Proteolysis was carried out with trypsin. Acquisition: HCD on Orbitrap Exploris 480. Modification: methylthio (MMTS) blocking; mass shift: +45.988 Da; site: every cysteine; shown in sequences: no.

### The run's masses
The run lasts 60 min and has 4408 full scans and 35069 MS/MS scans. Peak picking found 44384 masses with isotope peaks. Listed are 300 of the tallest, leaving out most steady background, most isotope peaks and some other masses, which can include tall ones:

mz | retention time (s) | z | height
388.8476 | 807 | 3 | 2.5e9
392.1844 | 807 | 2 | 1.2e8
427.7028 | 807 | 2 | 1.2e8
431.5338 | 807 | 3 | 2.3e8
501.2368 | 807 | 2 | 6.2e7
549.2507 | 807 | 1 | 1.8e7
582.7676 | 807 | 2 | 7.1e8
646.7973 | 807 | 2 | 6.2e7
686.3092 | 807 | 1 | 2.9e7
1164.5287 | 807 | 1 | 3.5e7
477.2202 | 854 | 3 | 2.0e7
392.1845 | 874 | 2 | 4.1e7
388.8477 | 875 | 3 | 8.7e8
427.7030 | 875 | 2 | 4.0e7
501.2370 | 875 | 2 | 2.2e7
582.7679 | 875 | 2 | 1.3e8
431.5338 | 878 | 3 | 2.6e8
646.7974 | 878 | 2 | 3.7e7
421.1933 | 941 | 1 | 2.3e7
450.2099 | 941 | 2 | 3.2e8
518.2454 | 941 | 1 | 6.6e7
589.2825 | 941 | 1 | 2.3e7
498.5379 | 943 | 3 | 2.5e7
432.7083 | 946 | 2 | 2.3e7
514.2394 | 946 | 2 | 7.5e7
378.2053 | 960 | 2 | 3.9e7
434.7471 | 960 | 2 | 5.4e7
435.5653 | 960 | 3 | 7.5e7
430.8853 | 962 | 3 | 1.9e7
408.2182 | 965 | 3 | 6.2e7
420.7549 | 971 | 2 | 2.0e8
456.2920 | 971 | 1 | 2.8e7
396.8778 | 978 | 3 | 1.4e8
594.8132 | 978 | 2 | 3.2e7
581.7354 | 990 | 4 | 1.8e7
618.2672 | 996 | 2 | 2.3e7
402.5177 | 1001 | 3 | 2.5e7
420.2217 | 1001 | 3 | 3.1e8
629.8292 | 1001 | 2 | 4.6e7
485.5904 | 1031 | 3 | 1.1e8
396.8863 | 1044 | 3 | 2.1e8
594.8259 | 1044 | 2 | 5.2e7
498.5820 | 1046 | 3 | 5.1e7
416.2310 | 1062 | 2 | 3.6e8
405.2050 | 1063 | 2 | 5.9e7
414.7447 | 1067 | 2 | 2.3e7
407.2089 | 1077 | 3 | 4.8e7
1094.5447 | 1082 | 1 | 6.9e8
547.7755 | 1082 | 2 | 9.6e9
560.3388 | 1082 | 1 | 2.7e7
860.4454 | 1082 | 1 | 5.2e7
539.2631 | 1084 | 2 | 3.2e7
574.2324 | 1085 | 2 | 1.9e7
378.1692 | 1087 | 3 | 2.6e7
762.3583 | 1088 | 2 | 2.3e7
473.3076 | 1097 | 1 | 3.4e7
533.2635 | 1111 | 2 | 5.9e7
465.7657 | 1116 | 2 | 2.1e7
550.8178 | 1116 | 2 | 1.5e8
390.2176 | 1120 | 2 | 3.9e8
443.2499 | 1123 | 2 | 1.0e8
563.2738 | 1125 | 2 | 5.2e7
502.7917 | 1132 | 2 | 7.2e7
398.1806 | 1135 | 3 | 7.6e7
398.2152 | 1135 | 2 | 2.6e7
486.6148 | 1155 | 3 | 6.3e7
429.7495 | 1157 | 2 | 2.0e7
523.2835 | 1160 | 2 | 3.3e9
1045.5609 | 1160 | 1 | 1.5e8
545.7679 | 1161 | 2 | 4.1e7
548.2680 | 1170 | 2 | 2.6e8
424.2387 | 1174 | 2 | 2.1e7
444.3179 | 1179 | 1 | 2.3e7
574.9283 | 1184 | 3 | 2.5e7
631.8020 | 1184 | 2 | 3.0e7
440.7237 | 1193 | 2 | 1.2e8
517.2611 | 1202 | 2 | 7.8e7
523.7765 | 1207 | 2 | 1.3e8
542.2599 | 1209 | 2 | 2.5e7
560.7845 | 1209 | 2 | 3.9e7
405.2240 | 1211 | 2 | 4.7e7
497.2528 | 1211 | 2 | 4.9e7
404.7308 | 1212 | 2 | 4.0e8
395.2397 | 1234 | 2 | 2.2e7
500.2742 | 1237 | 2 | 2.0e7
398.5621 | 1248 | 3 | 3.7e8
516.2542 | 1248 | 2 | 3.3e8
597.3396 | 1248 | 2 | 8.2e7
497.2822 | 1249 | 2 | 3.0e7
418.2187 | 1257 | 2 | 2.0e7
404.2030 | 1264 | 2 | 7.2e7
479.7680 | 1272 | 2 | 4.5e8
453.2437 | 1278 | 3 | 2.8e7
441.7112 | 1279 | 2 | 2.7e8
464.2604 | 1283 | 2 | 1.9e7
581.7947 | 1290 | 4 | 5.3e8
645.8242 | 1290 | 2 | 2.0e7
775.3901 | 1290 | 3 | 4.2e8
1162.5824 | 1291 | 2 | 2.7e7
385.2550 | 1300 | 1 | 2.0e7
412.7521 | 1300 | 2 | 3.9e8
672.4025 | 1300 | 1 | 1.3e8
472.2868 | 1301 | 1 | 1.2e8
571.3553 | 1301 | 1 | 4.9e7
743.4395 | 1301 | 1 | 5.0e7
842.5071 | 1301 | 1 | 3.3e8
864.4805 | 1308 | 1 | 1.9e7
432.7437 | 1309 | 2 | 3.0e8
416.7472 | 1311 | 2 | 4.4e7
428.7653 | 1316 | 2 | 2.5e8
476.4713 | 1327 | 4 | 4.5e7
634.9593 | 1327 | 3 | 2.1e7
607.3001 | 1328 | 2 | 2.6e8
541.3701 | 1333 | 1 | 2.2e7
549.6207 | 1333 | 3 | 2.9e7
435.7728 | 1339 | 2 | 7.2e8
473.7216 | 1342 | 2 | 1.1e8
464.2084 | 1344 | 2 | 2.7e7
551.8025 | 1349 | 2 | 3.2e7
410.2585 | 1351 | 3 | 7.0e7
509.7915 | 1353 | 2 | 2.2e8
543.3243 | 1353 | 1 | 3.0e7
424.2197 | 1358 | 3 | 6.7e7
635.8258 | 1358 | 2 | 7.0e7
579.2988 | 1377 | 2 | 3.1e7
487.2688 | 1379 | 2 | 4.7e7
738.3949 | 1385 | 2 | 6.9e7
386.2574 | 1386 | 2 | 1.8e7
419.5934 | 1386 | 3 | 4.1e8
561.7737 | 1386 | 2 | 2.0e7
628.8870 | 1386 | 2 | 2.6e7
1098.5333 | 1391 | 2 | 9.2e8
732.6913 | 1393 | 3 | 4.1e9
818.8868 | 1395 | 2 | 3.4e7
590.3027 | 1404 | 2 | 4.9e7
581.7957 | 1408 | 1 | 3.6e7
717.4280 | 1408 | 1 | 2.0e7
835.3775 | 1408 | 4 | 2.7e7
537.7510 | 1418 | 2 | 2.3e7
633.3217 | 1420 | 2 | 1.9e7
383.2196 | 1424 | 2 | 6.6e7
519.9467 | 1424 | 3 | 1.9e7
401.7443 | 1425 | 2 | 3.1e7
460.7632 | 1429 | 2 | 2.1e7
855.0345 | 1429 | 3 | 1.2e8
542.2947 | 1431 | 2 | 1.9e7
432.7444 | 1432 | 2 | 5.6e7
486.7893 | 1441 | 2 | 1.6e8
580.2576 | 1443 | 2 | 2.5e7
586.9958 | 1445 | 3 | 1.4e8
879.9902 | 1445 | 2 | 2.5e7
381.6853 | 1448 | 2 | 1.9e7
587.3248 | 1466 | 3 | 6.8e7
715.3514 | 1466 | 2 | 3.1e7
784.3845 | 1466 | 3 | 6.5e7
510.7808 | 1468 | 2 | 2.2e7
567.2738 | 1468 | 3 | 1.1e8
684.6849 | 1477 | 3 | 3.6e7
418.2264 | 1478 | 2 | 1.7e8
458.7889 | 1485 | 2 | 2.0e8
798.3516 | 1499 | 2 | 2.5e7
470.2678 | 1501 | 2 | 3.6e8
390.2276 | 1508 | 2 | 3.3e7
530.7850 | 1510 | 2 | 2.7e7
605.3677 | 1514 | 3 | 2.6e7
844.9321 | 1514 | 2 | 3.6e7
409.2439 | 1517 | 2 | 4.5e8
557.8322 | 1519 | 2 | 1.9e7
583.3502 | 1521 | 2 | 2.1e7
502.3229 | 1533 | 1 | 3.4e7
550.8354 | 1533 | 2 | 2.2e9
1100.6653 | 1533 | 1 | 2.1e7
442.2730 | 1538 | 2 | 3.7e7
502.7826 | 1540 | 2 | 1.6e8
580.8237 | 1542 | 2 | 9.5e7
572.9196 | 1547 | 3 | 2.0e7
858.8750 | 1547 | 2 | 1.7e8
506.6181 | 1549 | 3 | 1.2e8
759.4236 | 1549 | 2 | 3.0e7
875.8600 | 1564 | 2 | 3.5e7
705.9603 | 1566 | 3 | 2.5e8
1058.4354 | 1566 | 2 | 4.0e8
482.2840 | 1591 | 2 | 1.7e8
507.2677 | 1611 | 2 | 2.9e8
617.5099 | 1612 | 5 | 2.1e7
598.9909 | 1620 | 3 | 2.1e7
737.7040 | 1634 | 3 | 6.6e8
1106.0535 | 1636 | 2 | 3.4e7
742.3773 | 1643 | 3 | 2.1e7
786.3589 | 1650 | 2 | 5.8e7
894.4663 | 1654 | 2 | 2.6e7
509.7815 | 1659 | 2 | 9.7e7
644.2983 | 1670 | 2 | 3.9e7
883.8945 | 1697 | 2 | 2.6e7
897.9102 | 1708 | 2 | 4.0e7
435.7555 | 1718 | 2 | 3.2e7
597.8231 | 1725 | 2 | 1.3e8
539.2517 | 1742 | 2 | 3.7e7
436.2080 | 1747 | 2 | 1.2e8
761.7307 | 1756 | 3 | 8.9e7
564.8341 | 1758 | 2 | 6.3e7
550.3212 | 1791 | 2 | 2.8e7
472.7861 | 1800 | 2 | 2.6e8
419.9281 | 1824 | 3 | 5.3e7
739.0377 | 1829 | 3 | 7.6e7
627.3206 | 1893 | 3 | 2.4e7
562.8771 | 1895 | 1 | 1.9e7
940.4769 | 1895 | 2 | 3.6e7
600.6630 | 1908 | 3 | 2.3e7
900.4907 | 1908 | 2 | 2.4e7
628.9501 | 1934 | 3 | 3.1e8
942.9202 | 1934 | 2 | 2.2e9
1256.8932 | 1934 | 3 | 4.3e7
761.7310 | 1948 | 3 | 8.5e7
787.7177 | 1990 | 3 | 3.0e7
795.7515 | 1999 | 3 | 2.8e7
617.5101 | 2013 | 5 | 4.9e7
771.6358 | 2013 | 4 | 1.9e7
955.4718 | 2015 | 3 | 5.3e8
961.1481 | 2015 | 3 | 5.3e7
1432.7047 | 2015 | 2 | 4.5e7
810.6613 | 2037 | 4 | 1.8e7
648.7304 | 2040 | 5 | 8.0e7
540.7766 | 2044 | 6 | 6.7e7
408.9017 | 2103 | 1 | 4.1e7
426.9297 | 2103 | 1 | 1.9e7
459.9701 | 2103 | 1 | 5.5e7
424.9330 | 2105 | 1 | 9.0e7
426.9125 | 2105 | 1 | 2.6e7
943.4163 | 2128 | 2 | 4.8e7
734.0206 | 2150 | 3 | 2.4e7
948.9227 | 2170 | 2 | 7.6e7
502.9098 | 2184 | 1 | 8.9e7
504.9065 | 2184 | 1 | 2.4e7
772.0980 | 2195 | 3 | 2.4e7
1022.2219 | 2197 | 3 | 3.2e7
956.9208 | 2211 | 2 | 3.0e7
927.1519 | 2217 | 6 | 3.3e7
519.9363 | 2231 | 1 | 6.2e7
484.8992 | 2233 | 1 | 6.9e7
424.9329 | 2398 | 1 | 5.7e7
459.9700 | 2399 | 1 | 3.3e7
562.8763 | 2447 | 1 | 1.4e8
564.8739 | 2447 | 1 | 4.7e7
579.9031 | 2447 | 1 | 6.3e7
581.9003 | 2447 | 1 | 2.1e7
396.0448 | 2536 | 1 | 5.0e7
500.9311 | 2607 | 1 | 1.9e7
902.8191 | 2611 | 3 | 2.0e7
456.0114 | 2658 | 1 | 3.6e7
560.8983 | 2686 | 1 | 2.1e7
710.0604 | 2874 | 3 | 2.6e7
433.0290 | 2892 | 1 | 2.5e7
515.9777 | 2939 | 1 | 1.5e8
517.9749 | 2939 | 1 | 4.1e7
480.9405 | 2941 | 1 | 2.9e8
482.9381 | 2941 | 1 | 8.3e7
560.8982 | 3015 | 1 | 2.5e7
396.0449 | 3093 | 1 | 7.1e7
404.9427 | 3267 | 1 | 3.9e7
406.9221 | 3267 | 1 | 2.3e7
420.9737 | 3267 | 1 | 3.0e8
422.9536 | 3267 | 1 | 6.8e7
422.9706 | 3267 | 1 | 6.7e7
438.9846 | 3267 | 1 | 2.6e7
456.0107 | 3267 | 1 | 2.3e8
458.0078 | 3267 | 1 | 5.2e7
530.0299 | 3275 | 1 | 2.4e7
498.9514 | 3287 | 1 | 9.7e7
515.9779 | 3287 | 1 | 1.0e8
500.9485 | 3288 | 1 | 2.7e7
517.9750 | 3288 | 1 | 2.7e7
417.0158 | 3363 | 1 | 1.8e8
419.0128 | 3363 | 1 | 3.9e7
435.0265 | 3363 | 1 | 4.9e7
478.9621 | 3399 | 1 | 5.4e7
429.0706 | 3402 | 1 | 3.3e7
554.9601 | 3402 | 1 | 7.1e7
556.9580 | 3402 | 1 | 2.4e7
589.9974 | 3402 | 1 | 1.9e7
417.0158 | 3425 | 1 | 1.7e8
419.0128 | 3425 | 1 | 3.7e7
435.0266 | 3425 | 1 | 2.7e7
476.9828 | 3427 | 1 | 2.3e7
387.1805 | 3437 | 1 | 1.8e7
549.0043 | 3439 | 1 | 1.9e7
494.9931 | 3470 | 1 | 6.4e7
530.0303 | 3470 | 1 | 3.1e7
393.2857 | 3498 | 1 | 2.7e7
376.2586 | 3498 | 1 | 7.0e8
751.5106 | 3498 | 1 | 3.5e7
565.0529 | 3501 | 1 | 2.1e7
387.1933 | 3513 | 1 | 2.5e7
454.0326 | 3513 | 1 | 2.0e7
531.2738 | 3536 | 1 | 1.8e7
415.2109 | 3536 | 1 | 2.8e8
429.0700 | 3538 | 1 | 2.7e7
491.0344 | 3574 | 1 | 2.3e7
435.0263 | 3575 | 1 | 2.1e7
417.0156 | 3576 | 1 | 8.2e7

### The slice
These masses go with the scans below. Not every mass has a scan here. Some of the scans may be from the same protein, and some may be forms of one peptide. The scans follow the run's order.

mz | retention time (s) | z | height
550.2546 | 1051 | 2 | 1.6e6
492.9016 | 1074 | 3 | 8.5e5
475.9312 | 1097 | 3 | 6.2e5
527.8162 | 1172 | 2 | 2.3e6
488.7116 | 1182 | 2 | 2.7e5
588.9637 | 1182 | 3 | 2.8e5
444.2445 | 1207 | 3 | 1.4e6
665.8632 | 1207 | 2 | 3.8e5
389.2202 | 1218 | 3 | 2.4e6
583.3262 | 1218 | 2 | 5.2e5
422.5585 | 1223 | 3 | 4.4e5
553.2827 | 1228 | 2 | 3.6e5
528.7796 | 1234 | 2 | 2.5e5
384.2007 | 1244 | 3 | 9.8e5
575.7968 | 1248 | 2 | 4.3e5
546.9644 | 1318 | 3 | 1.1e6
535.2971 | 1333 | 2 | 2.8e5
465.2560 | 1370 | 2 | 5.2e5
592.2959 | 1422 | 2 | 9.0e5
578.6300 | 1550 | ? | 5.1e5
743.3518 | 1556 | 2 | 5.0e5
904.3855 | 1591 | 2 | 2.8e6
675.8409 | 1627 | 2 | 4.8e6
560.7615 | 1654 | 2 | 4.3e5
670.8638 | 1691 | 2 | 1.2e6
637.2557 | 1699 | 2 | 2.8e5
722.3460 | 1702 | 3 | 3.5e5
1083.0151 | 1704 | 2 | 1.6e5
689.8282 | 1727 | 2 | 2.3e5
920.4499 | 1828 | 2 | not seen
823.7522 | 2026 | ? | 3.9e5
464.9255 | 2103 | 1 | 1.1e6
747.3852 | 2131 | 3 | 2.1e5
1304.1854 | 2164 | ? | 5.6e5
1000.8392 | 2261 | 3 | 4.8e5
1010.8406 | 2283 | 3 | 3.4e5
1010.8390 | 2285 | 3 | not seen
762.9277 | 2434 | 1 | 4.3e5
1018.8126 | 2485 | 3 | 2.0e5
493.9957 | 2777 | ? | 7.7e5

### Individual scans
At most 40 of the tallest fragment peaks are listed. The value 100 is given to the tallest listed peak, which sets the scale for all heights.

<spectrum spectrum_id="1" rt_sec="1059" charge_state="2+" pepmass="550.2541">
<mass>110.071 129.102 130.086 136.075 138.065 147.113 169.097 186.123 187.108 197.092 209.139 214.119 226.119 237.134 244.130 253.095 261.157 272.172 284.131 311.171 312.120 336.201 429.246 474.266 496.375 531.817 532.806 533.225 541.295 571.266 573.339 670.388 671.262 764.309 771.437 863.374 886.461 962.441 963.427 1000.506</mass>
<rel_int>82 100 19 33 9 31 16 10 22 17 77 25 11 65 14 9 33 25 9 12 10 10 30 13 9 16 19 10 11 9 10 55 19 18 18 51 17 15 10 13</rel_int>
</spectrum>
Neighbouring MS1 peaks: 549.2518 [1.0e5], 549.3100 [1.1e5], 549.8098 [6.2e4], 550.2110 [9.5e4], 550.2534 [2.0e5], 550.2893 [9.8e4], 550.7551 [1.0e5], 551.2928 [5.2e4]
Annotation: 147.11 y1 | 261.16 y2 | 429.25 y4 | 764.31 y7 | 863.37 y8 | 962.44 y9 | 237.13 b2 | 336.20 b3 | 671.26 b6 | 129.10 y1-H2O | 130.09 y1-NH3 | 244.13 y2-NH3 | 209.14 a2 | 169.10 internal PA | 110.07 H immonium
Sequence: HVVGECPANK
Confidence: 99%

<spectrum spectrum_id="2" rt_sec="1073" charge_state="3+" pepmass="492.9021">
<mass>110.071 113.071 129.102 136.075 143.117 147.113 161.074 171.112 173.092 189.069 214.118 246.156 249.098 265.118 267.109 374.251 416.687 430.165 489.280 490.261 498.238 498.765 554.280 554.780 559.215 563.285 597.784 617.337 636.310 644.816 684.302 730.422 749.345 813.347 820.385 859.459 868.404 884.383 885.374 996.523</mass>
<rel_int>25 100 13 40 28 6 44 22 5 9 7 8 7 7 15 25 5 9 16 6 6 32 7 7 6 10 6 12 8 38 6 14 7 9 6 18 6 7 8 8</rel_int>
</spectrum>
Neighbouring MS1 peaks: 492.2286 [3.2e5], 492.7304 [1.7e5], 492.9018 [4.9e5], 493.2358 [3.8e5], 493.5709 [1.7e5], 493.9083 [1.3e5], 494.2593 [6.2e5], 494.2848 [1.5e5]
Annotation: 147.11 y1 | 374.25 y3 | 489.28 y4 | 617.34 y5 | 730.42 y6 | 859.46 y7 | 996.52 y8 | 498.77 y8²⁺ | 563.29 y9²⁺ | 644.82 y10²⁺ | 189.07 b2 | 129.10 y1-H2O | 554.28 y9-H2O²⁺ | 636.31 y10-NH3²⁺ | 161.07 a2 | 249.10 internal EH-H2O | 267.11 internal EH | 559.22 internal YEHE | 110.07 H immonium | 136.08 Y immonium | 554.78 y9-H2O²⁺ 13C
Sequence: GMYEHELQDARK
Confidence: 99%

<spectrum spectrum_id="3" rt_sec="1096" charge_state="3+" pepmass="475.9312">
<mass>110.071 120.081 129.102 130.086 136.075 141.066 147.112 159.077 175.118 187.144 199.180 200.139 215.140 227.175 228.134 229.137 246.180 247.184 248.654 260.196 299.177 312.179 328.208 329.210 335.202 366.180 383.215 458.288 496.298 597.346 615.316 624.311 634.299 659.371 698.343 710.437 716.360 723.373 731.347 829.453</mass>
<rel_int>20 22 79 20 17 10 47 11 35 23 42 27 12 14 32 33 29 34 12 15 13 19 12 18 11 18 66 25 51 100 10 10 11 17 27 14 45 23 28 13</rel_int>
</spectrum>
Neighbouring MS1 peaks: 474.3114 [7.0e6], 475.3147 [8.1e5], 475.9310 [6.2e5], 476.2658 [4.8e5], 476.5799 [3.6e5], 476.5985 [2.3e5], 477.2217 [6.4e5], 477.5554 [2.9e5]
Annotation: 175.12 y1 | 312.18 y2 | 383.22 y3 | 496.30 y4 | 248.65 y4²⁺ | 597.35 y5 | 299.18 y5²⁺ | 710.44 y6 | 615.32 b6 | 716.36 b7 | 829.45 b8 | 698.34 b7-H2O | 110.07 H immonium
Sequence: KINDSGTITLAHR
Confidence: 99%

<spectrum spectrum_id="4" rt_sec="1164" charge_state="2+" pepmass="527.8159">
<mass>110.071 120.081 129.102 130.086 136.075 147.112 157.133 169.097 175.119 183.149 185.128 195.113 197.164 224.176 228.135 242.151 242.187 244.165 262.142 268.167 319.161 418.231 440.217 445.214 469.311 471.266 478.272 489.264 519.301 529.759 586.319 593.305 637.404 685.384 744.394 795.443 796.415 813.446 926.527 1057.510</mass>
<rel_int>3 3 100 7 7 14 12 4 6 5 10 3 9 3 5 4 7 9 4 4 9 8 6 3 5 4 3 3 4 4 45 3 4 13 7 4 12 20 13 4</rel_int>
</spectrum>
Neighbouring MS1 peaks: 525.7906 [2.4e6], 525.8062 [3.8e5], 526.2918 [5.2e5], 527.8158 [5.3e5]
Annotation: 147.11 y1 | 262.14 y2 | 319.16 y3 | 418.23 y4 | 489.26 y5 | 586.32 y6 | 685.38 y7 | 813.45 y8 | 926.53 y9 | 242.19 b2 | 469.31 b4 | 637.40 b6 | 129.10 y1-H2O | 130.09 y1-NH3 | 795.44 y8-H2O | 796.42 y8-NH3 | 224.18 b2-H2O | 519.30 parent-NH3²⁺ | 169.10 internal PA | 228.14 internal QV | 242.15 internal IQ | 268.17 internal VPA | 440.22 internal PAVGD
Sequence: KIQVPAVGDK
Confidence: 99%

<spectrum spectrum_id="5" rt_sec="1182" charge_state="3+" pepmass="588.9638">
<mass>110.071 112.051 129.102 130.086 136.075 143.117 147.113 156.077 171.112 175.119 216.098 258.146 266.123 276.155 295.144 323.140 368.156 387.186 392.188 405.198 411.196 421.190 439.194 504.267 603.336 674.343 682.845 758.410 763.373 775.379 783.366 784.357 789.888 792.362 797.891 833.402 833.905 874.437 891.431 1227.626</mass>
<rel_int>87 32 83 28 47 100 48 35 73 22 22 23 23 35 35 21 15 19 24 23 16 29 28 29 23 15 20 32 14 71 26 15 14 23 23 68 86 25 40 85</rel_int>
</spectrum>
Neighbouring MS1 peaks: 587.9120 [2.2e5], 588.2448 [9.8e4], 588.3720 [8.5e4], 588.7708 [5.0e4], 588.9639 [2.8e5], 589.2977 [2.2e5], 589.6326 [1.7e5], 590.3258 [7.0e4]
Annotation: 147.11 y1 | 276.16 y2 | 405.20 y3 | 504.27 y4 | 603.34 y5 | 775.38 y7 | 1227.63 y12 | 682.85 y13²⁺ | 797.89 y15²⁺ | 833.40 y16²⁺ | 171.11 b2 | 763.37 b8 | 891.43 b9 | 129.10 y1-H2O | 130.09 y1-NH3 | 258.15 y2-H2O | 387.19 y3-H2O | 143.12 a2 | 368.16 internal ETH | 439.19 internal AETH | 110.07 H immonium | 833.91 y16²⁺ 13C
Sequence: VAETHPGAQVGDVVEEK
Confidence: 99%

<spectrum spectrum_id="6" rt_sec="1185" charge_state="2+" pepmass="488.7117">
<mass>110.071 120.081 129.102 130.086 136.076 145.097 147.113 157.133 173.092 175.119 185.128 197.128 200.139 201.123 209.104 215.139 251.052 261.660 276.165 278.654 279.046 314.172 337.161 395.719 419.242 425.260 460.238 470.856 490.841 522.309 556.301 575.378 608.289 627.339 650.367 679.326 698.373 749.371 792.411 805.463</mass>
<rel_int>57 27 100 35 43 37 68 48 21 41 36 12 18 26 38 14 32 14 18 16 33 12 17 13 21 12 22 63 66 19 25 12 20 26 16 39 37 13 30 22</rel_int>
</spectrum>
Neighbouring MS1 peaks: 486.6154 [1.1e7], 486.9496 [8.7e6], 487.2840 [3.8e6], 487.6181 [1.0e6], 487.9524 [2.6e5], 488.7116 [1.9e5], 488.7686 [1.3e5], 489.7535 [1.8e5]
Annotation: 175.12 y1 | 419.24 y3 | 556.30 y4 | 278.65 y4²⁺ | 627.34 y5 | 314.17 y5²⁺ | 698.37 y6 | 279.05 b2 | 251.05 a2 | 110.07 H immonium
Sequence: CEAAHLMR
Confidence: 99%

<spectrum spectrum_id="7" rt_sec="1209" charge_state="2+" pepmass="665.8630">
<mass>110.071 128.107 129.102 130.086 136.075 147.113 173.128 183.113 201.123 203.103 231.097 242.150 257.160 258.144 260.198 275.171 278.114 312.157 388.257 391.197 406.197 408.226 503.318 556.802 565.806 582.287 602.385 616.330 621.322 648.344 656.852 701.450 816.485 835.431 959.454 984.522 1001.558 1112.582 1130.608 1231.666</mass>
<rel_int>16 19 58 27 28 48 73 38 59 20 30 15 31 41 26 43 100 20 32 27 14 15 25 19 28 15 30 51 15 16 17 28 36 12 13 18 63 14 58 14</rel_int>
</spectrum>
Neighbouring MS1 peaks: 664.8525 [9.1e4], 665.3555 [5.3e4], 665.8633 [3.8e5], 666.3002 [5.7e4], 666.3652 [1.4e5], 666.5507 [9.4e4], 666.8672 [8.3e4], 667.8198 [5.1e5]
Annotation: 147.11 y1 | 260.20 y2 | 503.32 y4 | 602.39 y5 | 701.45 y6 | 816.49 y7 | 1001.56 y9 | 1130.61 y10 | 565.81 y10²⁺ | 1231.67 y11 | 616.33 y11²⁺ | 201.12 b2 | 129.10 y1-H2O | 130.09 y1-NH3 | 984.52 y9-NH3 | 1112.58 y10-H2O | 556.80 y10-H2O²⁺ | 183.11 b2-H2O | 312.16 b3-H2O | 173.13 a2 | 656.85 parent-H2O²⁺ | 203.10 internal TE-CO | 231.10 internal TE
Sequence: VTEGQDVVDKIK
Confidence: 99%

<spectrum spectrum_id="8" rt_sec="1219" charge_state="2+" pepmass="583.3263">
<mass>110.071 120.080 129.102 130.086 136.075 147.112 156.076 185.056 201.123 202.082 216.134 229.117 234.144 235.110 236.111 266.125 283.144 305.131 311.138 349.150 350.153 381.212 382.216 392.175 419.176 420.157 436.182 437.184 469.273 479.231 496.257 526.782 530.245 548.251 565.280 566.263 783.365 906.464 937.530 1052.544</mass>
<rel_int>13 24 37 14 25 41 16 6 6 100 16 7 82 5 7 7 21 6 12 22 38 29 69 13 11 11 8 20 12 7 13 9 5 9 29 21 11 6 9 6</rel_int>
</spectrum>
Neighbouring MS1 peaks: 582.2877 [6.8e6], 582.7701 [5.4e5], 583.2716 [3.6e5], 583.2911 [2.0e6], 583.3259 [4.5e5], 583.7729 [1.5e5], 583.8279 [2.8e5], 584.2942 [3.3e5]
Annotation: 147.11 y1 | 937.53 y8 | 469.27 y8²⁺ | 526.78 y9²⁺ | 229.12 b2 | 129.10 y1-H2O | 130.09 y1-NH3 | 201.12 a2 | 136.08 Y immonium
Sequence: LDSGKELYIK
Confidence: 90%

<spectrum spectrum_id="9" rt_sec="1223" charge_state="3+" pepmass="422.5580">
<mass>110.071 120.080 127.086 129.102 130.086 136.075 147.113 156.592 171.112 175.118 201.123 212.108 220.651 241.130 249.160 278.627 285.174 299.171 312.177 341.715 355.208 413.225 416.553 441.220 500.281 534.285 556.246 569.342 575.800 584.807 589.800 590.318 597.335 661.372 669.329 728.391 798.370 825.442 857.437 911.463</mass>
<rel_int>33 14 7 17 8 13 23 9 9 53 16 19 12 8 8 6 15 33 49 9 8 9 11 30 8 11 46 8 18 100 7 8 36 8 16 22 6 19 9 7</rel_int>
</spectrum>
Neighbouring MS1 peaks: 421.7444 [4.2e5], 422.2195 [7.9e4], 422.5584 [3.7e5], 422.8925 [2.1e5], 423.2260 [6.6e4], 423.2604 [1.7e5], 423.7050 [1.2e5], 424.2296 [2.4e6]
Annotation: 175.12 y1 | 312.18 y2 | 156.59 y2²⁺ | 441.22 y3 | 556.25 y4 | 278.63 y4²⁺ | 669.33 y5 | 798.37 y6 | 911.46 y7 | 534.29 y8²⁺ | 584.81 y9²⁺ | 355.21 b3 | 597.34 b5 | 299.17 b5²⁺ | 825.44 b7 | 413.23 b7²⁺ | 212.11 y3-H2O²⁺ | 575.80 y9-H2O²⁺ | 171.11 a2 | 569.34 a5 | 416.55 parent-H2O³⁺ | 500.28 internal TRIE | 110.07 H immonium
Sequence: PTRIELDEHR
Confidence: 99%

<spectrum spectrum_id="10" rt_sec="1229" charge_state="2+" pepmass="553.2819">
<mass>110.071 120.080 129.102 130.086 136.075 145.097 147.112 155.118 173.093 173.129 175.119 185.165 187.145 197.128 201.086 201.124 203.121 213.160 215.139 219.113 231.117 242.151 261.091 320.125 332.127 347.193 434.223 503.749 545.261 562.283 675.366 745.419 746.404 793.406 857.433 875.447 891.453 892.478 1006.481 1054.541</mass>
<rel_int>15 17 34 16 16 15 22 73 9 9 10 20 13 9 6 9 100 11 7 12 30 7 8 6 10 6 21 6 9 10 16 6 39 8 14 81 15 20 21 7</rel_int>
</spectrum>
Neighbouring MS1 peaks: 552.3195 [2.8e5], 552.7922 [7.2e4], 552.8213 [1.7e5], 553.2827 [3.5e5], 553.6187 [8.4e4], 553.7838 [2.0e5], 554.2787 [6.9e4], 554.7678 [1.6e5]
Annotation: 147.11 y1 | 347.19 y3 | 434.22 y4 | 562.28 y5 | 675.37 y6 | 746.40 y7 | 875.45 y8 | 1006.48 y9 | 503.75 y9²⁺ | 231.12 b2 | 129.10 y1-H2O | 130.09 y1-NH3 | 545.26 y5-NH3 | 857.43 y8-H2O | 203.12 a2 | 173.09 internal EA-CO | 201.09 internal EA | 242.15 internal LQ | 261.09 internal ME | 332.13 internal MEA
Sequence: VMEALQSAEK
Confidence: 99%

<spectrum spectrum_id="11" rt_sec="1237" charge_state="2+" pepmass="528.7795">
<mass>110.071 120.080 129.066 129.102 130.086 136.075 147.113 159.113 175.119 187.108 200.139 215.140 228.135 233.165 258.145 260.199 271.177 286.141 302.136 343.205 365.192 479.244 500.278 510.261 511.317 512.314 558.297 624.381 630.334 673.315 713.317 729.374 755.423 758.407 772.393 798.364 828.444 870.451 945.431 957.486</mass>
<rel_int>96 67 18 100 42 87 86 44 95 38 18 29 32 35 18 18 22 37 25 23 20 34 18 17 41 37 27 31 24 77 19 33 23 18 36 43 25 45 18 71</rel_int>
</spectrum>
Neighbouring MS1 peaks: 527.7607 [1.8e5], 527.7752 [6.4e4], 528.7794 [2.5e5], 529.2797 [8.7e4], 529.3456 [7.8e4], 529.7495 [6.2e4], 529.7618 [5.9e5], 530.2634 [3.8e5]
Annotation: 147.11 y1 | 260.20 y2 | 624.38 y5 | 755.42 y6 | 870.45 y7 | 957.49 y8 | 479.24 y8²⁺ | 187.11 b2 | 302.14 b3 | 129.10 y1-H2O | 130.09 y1-NH3 | 159.11 a2 | 365.19 internal LHN | 110.07 H immonium
Sequence: VSDMLHNLK
Confidence: 95%

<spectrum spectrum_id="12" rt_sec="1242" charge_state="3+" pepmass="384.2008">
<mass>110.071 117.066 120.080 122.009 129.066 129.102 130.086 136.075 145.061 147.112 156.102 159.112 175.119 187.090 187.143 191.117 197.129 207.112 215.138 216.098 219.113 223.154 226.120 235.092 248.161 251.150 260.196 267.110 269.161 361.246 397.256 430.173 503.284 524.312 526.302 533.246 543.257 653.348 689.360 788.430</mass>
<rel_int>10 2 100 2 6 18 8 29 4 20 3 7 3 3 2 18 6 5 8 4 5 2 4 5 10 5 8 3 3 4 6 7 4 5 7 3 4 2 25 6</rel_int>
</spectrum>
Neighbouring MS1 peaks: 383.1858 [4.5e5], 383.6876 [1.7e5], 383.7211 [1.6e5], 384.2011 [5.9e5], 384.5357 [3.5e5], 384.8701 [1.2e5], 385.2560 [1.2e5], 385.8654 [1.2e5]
Annotation: 147.11 y1 | 260.20 y2 | 397.26 y3 | 526.30 y4 | 689.36 y5 | 788.43 y6 | 219.11 b2 | 129.10 y1-H2O | 130.09 y1-NH3 | 191.12 a2 | 117.07 internal GS-CO | 129.07 internal AG | 145.06 internal GS | 216.10 internal AGS | 223.15 internal HI-CO | 251.15 internal HI | 267.11 internal EH | 430.17 internal YEH | 543.26 internal YEHI | 110.07 H immonium | 120.08 F immonium | 136.08 Y immonium
Sequence: FAGSVYEHIK
Confidence: 99%

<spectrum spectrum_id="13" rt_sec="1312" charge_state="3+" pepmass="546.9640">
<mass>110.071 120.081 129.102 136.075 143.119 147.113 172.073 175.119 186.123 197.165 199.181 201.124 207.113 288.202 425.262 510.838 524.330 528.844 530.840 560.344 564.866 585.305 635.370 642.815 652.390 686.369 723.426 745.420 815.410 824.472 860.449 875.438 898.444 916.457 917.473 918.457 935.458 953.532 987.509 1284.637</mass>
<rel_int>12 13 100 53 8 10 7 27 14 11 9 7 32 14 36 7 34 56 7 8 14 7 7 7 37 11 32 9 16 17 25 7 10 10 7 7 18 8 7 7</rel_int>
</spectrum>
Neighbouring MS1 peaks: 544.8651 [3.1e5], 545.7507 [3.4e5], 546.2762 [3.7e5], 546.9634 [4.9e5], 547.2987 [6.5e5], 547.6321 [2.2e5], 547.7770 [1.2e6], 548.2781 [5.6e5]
Annotation: 175.12 y1 | 288.20 y2 | 425.26 y3 | 524.33 y4 | 585.31 y10²⁺ | 1284.64 y11 | 642.82 y11²⁺ | 635.37 y5-H2O | 898.44 b8-NH3 | 110.07 H immonium
Sequence: KLLDSQETAD(+14.02)VHLR
Confidence: 20%
Other contenders: KLLDSQE(+14.02)TADVHLR - 15%
The fragments leave the site open.

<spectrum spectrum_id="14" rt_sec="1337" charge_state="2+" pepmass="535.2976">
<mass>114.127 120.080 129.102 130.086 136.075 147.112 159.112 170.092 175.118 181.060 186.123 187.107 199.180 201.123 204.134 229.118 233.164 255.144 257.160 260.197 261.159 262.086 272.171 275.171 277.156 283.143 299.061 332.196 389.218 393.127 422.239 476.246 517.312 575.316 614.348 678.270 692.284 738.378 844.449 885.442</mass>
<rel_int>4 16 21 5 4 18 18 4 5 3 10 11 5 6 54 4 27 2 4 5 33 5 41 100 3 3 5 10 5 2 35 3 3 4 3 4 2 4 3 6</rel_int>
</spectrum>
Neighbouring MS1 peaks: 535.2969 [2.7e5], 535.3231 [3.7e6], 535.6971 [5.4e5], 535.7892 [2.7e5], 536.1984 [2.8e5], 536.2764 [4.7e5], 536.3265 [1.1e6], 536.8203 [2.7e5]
Annotation: 147.11 y1 | 260.20 y2 | 614.35 y5 | 229.12 b2 | 129.10 y1-H2O | 130.09 y1-NH3 | 201.12 a2
Sequence: VENLQPEIK
Confidence: 30%
Other contenders: DVSVITPNPK - 20%
More than one sequence is compatible with the scan.

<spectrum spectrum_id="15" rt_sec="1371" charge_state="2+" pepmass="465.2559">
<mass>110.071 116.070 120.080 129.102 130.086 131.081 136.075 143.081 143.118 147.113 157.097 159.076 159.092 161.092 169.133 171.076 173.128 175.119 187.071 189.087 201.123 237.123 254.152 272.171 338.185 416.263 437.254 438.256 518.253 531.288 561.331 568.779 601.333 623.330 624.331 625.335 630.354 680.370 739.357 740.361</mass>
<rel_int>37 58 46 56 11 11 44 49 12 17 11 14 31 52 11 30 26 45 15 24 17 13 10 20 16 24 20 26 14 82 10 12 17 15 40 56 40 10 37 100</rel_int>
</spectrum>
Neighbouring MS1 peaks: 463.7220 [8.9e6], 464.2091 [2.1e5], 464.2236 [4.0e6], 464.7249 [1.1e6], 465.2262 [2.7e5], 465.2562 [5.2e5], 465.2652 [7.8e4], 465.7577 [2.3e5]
Annotation: 175.12 y1 | 416.26 y3 | 531.29 y4 | 630.35 y5 | 187.07 b2 | 159.08 a2
Sequence: EGLVDIQR
Confidence: 99%

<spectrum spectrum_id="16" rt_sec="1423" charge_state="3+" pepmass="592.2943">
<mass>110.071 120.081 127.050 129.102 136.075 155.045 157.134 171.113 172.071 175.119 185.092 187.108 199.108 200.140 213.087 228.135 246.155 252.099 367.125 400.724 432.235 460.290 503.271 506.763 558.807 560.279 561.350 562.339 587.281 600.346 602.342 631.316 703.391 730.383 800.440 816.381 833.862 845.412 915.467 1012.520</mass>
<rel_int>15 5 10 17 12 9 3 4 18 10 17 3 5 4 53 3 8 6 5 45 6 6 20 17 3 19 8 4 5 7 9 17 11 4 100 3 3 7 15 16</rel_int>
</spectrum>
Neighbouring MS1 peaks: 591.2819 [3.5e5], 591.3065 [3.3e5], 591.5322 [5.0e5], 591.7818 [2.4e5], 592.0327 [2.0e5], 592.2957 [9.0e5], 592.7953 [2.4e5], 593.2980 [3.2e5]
Annotation: 175.12 y1 | 246.16 y2 | 560.28 y5 | 631.32 y6 | 730.38 y7 | 845.41 y8 | 816.38 b8
Sequence: QELTTEGGLDVAGQEAR as its M+1 isotope
Confidence: 90%

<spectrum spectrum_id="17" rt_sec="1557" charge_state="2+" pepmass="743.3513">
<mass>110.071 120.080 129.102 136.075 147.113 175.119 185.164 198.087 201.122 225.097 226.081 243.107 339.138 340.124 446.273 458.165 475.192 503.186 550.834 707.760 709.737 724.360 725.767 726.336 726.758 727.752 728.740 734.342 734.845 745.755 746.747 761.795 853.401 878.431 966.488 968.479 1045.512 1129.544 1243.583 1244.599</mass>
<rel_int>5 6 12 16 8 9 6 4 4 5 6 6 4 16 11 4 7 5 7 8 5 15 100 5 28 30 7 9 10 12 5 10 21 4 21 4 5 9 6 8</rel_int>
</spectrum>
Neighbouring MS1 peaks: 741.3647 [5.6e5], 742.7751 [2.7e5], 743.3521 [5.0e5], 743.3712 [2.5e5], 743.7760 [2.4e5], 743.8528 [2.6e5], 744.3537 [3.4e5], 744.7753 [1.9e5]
Annotation: 175.12 y1 | 446.27 y4 | 724.36 y6 | 853.40 y7 | 966.49 y8 | 1129.54 y9 | 1243.58 y10 | 243.11 b2 | 225.10 b2-H2O | 226.08 b2-NH3 | 339.14 b3-H2O | 340.12 b3-NH3 | 503.19 b4-NH3 | 734.34 parent-H2O²⁺ | 734.85 parent-NH3²⁺ | 136.08 Y immonium
Sequence: QNNYLEYDALSR
Confidence: 99%

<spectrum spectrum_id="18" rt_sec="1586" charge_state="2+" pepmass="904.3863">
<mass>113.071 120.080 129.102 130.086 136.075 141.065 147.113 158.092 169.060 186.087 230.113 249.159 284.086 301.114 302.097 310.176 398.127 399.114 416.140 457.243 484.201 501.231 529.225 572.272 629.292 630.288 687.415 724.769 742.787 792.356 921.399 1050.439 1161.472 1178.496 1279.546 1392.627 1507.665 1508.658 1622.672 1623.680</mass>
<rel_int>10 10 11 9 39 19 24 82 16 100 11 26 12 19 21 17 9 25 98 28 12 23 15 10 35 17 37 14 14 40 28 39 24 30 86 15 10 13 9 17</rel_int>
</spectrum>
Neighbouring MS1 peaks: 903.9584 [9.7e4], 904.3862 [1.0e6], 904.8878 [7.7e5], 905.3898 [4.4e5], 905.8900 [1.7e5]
Annotation: no ion series assigned
Sequence: no peptide assigned

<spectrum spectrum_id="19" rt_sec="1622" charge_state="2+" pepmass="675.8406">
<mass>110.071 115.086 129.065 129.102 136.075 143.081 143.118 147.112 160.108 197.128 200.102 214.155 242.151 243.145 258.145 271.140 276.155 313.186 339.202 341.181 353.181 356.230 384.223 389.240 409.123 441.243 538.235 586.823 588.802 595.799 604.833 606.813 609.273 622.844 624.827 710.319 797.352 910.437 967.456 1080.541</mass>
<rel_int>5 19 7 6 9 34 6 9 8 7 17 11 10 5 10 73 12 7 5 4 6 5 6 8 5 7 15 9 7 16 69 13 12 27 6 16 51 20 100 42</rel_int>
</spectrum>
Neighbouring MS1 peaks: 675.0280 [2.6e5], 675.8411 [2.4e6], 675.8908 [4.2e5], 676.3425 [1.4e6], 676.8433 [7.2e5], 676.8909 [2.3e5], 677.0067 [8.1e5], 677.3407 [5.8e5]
Annotation: 147.11 y1 | 276.16 y2 | 389.24 y3 | 538.24 y4 | 609.27 y5 | 710.32 y6 | 797.35 y7 | 910.44 y8 | 967.46 y9 | 1080.54 y10 | 143.08 b2 | 271.14 b3 | 384.22 b4 | 441.24 b5 | 129.10 y1-H2O | 258.15 y2-H2O | 595.80 y11-H2O²⁺ | 115.09 a2 | 243.15 a3 | 356.23 a4 | 200.10 internal AQ | 214.16 internal QL-CO | 242.15 internal QL | 313.19 internal AQL | 409.12 internal STAC
Sequence: AAQLGLSTACIEK
Confidence: 99%

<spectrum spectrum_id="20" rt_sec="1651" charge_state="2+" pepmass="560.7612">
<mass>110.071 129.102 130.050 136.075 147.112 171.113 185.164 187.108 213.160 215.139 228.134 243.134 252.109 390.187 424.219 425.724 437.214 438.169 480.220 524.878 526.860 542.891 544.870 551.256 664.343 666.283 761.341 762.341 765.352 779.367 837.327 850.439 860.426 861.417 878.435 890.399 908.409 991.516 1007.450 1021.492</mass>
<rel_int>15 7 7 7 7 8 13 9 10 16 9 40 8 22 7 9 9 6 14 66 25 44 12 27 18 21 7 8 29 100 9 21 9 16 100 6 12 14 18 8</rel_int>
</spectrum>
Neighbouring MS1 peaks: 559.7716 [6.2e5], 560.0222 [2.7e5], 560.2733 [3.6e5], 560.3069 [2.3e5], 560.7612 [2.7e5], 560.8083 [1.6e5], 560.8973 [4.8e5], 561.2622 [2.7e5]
Annotation: 147.11 y1 | 837.33 y7 | 1007.45 y9 | 171.11 b2 | 129.10 y1-H2O | 136.08 Y immonium
Sequence: IGLCAYSGYK
Confidence: 90%

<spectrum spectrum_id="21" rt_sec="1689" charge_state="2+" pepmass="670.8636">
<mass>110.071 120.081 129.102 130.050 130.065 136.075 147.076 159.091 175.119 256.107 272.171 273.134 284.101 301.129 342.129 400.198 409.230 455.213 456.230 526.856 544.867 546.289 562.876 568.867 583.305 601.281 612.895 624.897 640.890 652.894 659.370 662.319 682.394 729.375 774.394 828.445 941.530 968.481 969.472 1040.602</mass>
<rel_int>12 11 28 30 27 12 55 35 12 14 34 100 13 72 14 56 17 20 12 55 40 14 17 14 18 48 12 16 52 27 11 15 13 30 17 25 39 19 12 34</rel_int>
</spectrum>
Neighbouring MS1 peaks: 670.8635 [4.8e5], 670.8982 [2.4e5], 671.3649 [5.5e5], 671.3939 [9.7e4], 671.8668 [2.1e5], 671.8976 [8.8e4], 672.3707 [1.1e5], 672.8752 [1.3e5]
Annotation: 147.08 y1 | 601.28 y5 | 729.38 y6 | 828.45 y7 | 941.53 y8 | 1040.60 y9 | 301.13 b2 | 400.20 b3 | 130.05 y1-NH3 | 284.10 b2-NH3 | 273.13 a2 | 342.13 internal PDE | 455.21 internal PDEI | 159.09 W immonium
Sequence: NWVIVKPDEIQ
Confidence: 99%

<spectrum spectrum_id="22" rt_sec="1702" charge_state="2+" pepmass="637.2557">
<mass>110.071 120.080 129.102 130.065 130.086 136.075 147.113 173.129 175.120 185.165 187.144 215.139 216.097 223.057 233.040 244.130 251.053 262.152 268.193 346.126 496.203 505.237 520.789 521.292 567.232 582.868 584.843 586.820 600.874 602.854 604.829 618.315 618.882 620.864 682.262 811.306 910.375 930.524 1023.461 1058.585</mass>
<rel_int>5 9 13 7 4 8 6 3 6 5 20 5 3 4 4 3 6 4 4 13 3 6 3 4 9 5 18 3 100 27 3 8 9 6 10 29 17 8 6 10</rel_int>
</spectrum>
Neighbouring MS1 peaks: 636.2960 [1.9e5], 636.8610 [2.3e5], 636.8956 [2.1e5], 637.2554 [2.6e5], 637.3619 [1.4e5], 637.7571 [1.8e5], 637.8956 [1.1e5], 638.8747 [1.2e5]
Annotation: 175.12 y1 | 496.20 y4 | 567.23 y5 | 682.26 y6 | 811.31 y7 | 910.38 y8 | 1023.46 y9 | 251.05 b2 | 233.04 b2-H2O | 346.13 b3-H2O | 223.06 a2
Sequence: CTLVEDACATR
Confidence: 99%

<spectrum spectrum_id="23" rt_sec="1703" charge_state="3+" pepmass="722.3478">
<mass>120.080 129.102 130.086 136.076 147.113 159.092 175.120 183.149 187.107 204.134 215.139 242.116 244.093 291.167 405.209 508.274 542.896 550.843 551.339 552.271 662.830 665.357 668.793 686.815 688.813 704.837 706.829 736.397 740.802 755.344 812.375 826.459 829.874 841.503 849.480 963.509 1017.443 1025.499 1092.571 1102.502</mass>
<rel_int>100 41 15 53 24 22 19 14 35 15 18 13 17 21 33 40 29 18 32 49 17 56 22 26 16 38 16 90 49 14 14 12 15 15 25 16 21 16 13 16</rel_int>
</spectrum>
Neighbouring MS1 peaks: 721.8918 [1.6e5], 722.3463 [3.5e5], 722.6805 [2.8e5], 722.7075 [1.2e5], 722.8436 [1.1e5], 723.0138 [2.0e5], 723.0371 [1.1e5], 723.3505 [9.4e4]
Annotation: 147.11 y1 | 204.13 y2 | 291.17 y3 | 405.21 y4 | 552.27 y5 | 665.36 y6 | 736.40 y7 | 849.48 y8 | 963.51 y9 | 1092.57 y10 | 242.12 b3 | 755.34 b9 | 129.10 y1-H2O | 130.09 y1-NH3 | 187.11 y2-NH3 | 244.09 internal NE | 120.08 F immonium
Sequence: SGPPGASSNGFNENLALFNSGK
Confidence: 99%

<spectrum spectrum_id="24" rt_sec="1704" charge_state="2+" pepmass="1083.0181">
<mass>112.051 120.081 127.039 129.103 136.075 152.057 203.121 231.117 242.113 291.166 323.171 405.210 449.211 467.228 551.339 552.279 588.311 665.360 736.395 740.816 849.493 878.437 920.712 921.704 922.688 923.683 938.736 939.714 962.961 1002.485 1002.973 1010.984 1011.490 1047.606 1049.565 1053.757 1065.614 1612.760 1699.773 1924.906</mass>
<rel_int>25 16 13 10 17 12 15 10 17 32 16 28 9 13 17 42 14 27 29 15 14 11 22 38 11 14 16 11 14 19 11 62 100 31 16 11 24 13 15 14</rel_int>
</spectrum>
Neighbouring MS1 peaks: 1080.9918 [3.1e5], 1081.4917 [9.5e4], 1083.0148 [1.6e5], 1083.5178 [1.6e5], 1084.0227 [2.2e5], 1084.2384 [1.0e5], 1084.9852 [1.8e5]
The same neutral mass as scan 23, at another charge and at about the same time. Recurring here: scan 23's b3, y3, y4, y5, y6, y7 and y8.
Annotation: 291.17 y3 | 405.21 y4 | 552.28 y5 | 665.36 y6 | 736.40 y7 | 849.49 y8 | 1010.98 y20²⁺ | 242.11 b3 | 467.23 b6 | 129.10 y1-H2O | 1002.49 y20-NH3²⁺ | 449.21 b6-H2O | 323.17 internal PPGA | 120.08 F immonium | 1011.49 y20²⁺ 13C
Sequence: SGPPGASSNGFNENLALFNSGK
Confidence: 90%

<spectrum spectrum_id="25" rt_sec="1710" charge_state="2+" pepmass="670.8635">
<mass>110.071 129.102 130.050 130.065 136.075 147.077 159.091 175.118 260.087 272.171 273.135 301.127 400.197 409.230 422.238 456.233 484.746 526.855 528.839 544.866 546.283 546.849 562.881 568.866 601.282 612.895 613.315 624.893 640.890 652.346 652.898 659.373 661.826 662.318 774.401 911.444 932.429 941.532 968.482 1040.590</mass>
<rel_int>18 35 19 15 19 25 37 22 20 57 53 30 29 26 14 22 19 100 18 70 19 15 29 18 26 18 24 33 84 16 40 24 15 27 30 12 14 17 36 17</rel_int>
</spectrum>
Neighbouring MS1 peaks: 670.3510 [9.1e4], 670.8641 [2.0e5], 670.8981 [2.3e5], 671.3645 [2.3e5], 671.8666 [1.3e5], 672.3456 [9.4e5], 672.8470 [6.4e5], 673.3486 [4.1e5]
The same precursor as scan 21 and at about the same time. The peaks in common include scan 21's b2, b3, y1, y5, y8 and y9.
Annotation: 147.08 y1 | 601.28 y5 | 941.53 y8 | 1040.59 y9 | 301.13 b2 | 400.20 b3 | 130.05 y1-NH3 | 273.14 a2 | 159.09 W immonium
Sequence: NWVIVKPDEIQ
Confidence: 90%

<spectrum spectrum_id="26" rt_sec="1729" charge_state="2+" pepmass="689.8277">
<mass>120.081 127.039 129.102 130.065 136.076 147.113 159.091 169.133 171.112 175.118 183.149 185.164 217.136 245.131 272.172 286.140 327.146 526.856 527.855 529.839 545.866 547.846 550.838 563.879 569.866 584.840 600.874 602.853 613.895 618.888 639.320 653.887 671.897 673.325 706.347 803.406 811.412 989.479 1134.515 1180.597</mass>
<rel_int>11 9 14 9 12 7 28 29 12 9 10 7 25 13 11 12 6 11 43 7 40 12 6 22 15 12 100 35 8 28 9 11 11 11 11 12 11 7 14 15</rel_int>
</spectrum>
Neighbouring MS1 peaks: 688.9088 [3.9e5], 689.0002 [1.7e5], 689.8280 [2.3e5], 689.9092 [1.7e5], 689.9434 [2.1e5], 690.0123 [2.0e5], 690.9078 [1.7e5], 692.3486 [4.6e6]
Annotation: 147.11 y1 | 803.41 y6 | 1134.52 y9 | 245.13 b2 | 129.10 y1-H2O | 217.14 a2 | 159.09 W immonium
Sequence: LMAEMLQNDWK
Confidence: 55%

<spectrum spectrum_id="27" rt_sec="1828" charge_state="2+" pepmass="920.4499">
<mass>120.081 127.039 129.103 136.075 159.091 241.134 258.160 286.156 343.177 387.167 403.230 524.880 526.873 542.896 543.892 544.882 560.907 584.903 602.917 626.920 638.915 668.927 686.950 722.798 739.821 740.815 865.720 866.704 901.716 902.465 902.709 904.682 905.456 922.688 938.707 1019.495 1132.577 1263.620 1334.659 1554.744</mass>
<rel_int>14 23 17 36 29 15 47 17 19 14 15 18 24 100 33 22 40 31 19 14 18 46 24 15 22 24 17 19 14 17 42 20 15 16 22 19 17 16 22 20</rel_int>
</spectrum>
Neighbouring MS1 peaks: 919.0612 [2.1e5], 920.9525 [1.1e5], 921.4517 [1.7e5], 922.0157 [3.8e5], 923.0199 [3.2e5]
Annotation: 905.46 y9 | 1019.50 y10 | 1132.58 y11 | 1263.62 y12 | 1334.66 y13 | 1554.74 y15 | 286.16 b2 | 343.18 b3 | 129.10 y1-H2O | 258.16 a2 | 136.08 Y immonium | 159.09 W immonium
Sequence: WVGYAMLNAEEAGITSK
Confidence: 90%

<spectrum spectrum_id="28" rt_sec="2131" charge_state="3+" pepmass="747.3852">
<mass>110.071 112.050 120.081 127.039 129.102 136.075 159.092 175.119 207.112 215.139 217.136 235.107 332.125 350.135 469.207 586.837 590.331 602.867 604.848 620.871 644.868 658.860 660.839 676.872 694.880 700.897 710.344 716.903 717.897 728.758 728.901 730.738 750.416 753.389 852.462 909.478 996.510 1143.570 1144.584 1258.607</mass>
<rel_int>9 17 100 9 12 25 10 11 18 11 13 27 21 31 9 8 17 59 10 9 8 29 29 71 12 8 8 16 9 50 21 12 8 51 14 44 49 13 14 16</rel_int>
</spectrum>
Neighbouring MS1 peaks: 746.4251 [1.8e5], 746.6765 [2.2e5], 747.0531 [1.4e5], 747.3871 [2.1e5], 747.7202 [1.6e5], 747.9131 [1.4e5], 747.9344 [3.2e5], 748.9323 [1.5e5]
Annotation: 710.34 y6 | 129.10 y1-H2O | 217.14 a2 | 120.08 F immonium | 136.08 Y immonium
Sequence: MIINELLFLNDNVNYATNK as its M+1 isotope
Confidence: 55%

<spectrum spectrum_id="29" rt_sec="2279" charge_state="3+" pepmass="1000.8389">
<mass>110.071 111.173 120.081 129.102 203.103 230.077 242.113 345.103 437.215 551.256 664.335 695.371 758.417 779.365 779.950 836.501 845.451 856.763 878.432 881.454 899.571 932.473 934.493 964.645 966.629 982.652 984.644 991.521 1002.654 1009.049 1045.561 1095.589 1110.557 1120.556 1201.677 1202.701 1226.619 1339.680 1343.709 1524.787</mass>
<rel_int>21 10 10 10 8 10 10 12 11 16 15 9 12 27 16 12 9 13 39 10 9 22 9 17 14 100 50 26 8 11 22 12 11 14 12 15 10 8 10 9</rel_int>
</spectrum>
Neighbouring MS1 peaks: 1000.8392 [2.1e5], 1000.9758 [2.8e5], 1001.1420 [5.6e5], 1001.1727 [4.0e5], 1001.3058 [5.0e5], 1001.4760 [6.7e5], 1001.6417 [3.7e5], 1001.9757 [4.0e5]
Annotation: 695.37 y6 | 881.45 y7 | 1095.59 y9 | 1226.62 y10 | 1524.79 y13 | 203.10 b2 | 129.10 y1-H2O | 242.11 b3-H2O
Sequence: TTGVSGNLSSVGSDTLANLMTLWAEGYKK
Confidence: 60%

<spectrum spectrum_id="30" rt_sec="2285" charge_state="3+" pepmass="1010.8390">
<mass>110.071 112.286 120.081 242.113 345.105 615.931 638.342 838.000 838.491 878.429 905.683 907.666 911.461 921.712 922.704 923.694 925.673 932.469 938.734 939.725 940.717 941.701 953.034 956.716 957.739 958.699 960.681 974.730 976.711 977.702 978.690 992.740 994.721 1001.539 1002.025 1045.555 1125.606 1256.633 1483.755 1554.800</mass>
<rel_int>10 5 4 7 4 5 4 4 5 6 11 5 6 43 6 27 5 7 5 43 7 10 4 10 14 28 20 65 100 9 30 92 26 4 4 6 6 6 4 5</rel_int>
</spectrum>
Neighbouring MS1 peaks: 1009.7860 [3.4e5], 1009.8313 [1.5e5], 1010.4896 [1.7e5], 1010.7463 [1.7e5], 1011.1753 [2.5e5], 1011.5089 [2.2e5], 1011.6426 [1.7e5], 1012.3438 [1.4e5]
Annotation: 638.34 y5 | 911.46 y7 | 1125.61 y9 | 1256.63 y10 | 1483.76 y12 | 1554.80 y13 | 242.11 b3-H2O
Sequence: TTGVSGNLSSVGSDTLANLMTLW(+15.99)AE(+14.02)GYKK
Confidence: 25%
Other contenders: TTGVSGNLSSVGSDTLANLM(+15.99)TLWAE(+14.02)GYKK - 10%
The fragments leave the site open.

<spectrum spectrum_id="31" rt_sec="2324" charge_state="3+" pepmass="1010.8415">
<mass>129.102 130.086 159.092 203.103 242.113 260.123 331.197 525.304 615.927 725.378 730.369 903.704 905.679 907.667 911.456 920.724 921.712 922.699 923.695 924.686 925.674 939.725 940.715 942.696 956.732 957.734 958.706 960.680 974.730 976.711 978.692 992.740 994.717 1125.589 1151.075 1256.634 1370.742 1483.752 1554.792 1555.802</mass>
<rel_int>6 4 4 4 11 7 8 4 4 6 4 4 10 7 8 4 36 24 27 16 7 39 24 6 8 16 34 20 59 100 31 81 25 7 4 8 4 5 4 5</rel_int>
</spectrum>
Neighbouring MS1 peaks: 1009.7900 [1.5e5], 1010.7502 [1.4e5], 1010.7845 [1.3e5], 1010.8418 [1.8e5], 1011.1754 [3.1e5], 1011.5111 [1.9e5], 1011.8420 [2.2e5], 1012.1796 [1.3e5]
Annotation: 911.46 y7 | 1125.59 y9 | 1256.63 y10 | 1483.75 y12 | 1554.79 y13 | 1151.08 y21²⁺ | 203.10 b2 | 260.12 b3 | 730.37 b8 | 129.10 y1-H2O | 130.09 y1-NH3 | 242.11 b3-H2O | 159.09 W immonium | 1555.80 y13 13C
Sequence: TTGVSGNLSSVGSDTLANLMTLW(+15.99)AE(+14.02)GYKK
Confidence: 40%

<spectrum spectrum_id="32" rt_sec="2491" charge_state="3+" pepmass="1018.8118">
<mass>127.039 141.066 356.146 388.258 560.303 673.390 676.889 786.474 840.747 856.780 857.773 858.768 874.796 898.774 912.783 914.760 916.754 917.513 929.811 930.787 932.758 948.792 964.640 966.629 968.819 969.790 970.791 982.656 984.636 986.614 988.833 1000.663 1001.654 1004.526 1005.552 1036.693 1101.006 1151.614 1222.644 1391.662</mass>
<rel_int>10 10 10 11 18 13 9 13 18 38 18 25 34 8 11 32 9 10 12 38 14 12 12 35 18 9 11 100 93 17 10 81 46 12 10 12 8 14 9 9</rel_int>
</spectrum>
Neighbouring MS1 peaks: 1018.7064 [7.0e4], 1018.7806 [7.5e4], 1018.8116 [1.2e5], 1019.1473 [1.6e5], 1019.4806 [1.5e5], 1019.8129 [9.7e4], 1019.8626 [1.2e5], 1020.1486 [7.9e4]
Annotation: 388.26 y4 | 560.30 y6 | 673.39 y7 | 786.47 y8 | 917.51 y9 | 1151.61 y11 | 1222.64 y12 | 1101.01 y22²⁺ | 1391.66 y27²⁺ | 141.07 b2-H2O
Sequence: GTNPEELIGAAHAGCFSMAFSMILGDAGLK
Confidence: 90%

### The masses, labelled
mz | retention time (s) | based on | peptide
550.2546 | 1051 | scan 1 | HVVGECPANK
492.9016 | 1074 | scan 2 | GMYEHELQDARK
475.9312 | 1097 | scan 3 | KINDSGTITLAHR
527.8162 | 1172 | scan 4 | KIQVPAVGDK
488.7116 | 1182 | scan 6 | CEAAHLMR
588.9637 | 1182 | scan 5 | VAETHPGAQVGDVVEEK
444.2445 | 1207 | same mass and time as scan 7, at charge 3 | VTEGQDVVDKIK
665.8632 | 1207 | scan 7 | VTEGQDVVDKIK
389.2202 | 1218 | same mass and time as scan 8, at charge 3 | LDSGKELYIK
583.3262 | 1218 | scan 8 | LDSGKELYIK
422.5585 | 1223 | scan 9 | PTRIELDEHR
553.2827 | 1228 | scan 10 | VMEALQSAEK
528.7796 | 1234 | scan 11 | VSDMLHNLK
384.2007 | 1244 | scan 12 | FAGSVYEHIK
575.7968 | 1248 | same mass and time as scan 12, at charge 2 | FAGSVYEHIK
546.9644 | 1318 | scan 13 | KLLDSQETAD(+14.02)VHLR (only a guess)
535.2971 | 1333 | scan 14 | VENLQPEIK (only a guess)
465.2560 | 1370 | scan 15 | EGLVDIQR
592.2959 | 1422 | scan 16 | QELTTEGGLDVAGQEAR as its M+1 isotope
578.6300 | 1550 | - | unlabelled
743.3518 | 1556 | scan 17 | QNNYLEYDALSR
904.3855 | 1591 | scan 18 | unlabelled
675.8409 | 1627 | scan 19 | AAQLGLSTACIEK
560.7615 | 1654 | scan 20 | IGLCAYSGYK
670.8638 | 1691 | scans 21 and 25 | NWVIVKPDEIQ
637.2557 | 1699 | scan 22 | CTLVEDACATR
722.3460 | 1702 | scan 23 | SGPPGASSNGFNENLALFNSGK
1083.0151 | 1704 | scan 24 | SGPPGASSNGFNENLALFNSGK
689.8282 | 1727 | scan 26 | LMAEMLQNDWK (uncertain)
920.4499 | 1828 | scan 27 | WVGYAMLNAEEAGITSK
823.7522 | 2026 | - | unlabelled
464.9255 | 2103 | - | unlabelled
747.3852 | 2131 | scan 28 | MIINELLFLNDNVNYATNK as its M+1 isotope (uncertain)
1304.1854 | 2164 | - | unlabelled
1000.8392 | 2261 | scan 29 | TTGVSGNLSSVGSDTLANLMTLWAEGYKK (uncertain)
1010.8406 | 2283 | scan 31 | TTGVSGNLSSVGSDTLANLMTLW(+15.99)AE(+14.02)GYKK (only a guess)
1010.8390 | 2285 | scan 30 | TTGVSGNLSSVGSDTLANLMTLW(+15.99)AE(+14.02)GYKK (only a guess)
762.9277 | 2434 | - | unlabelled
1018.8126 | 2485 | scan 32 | GTNPEELIGAAHAGCFSMAFSMILGDAGLK
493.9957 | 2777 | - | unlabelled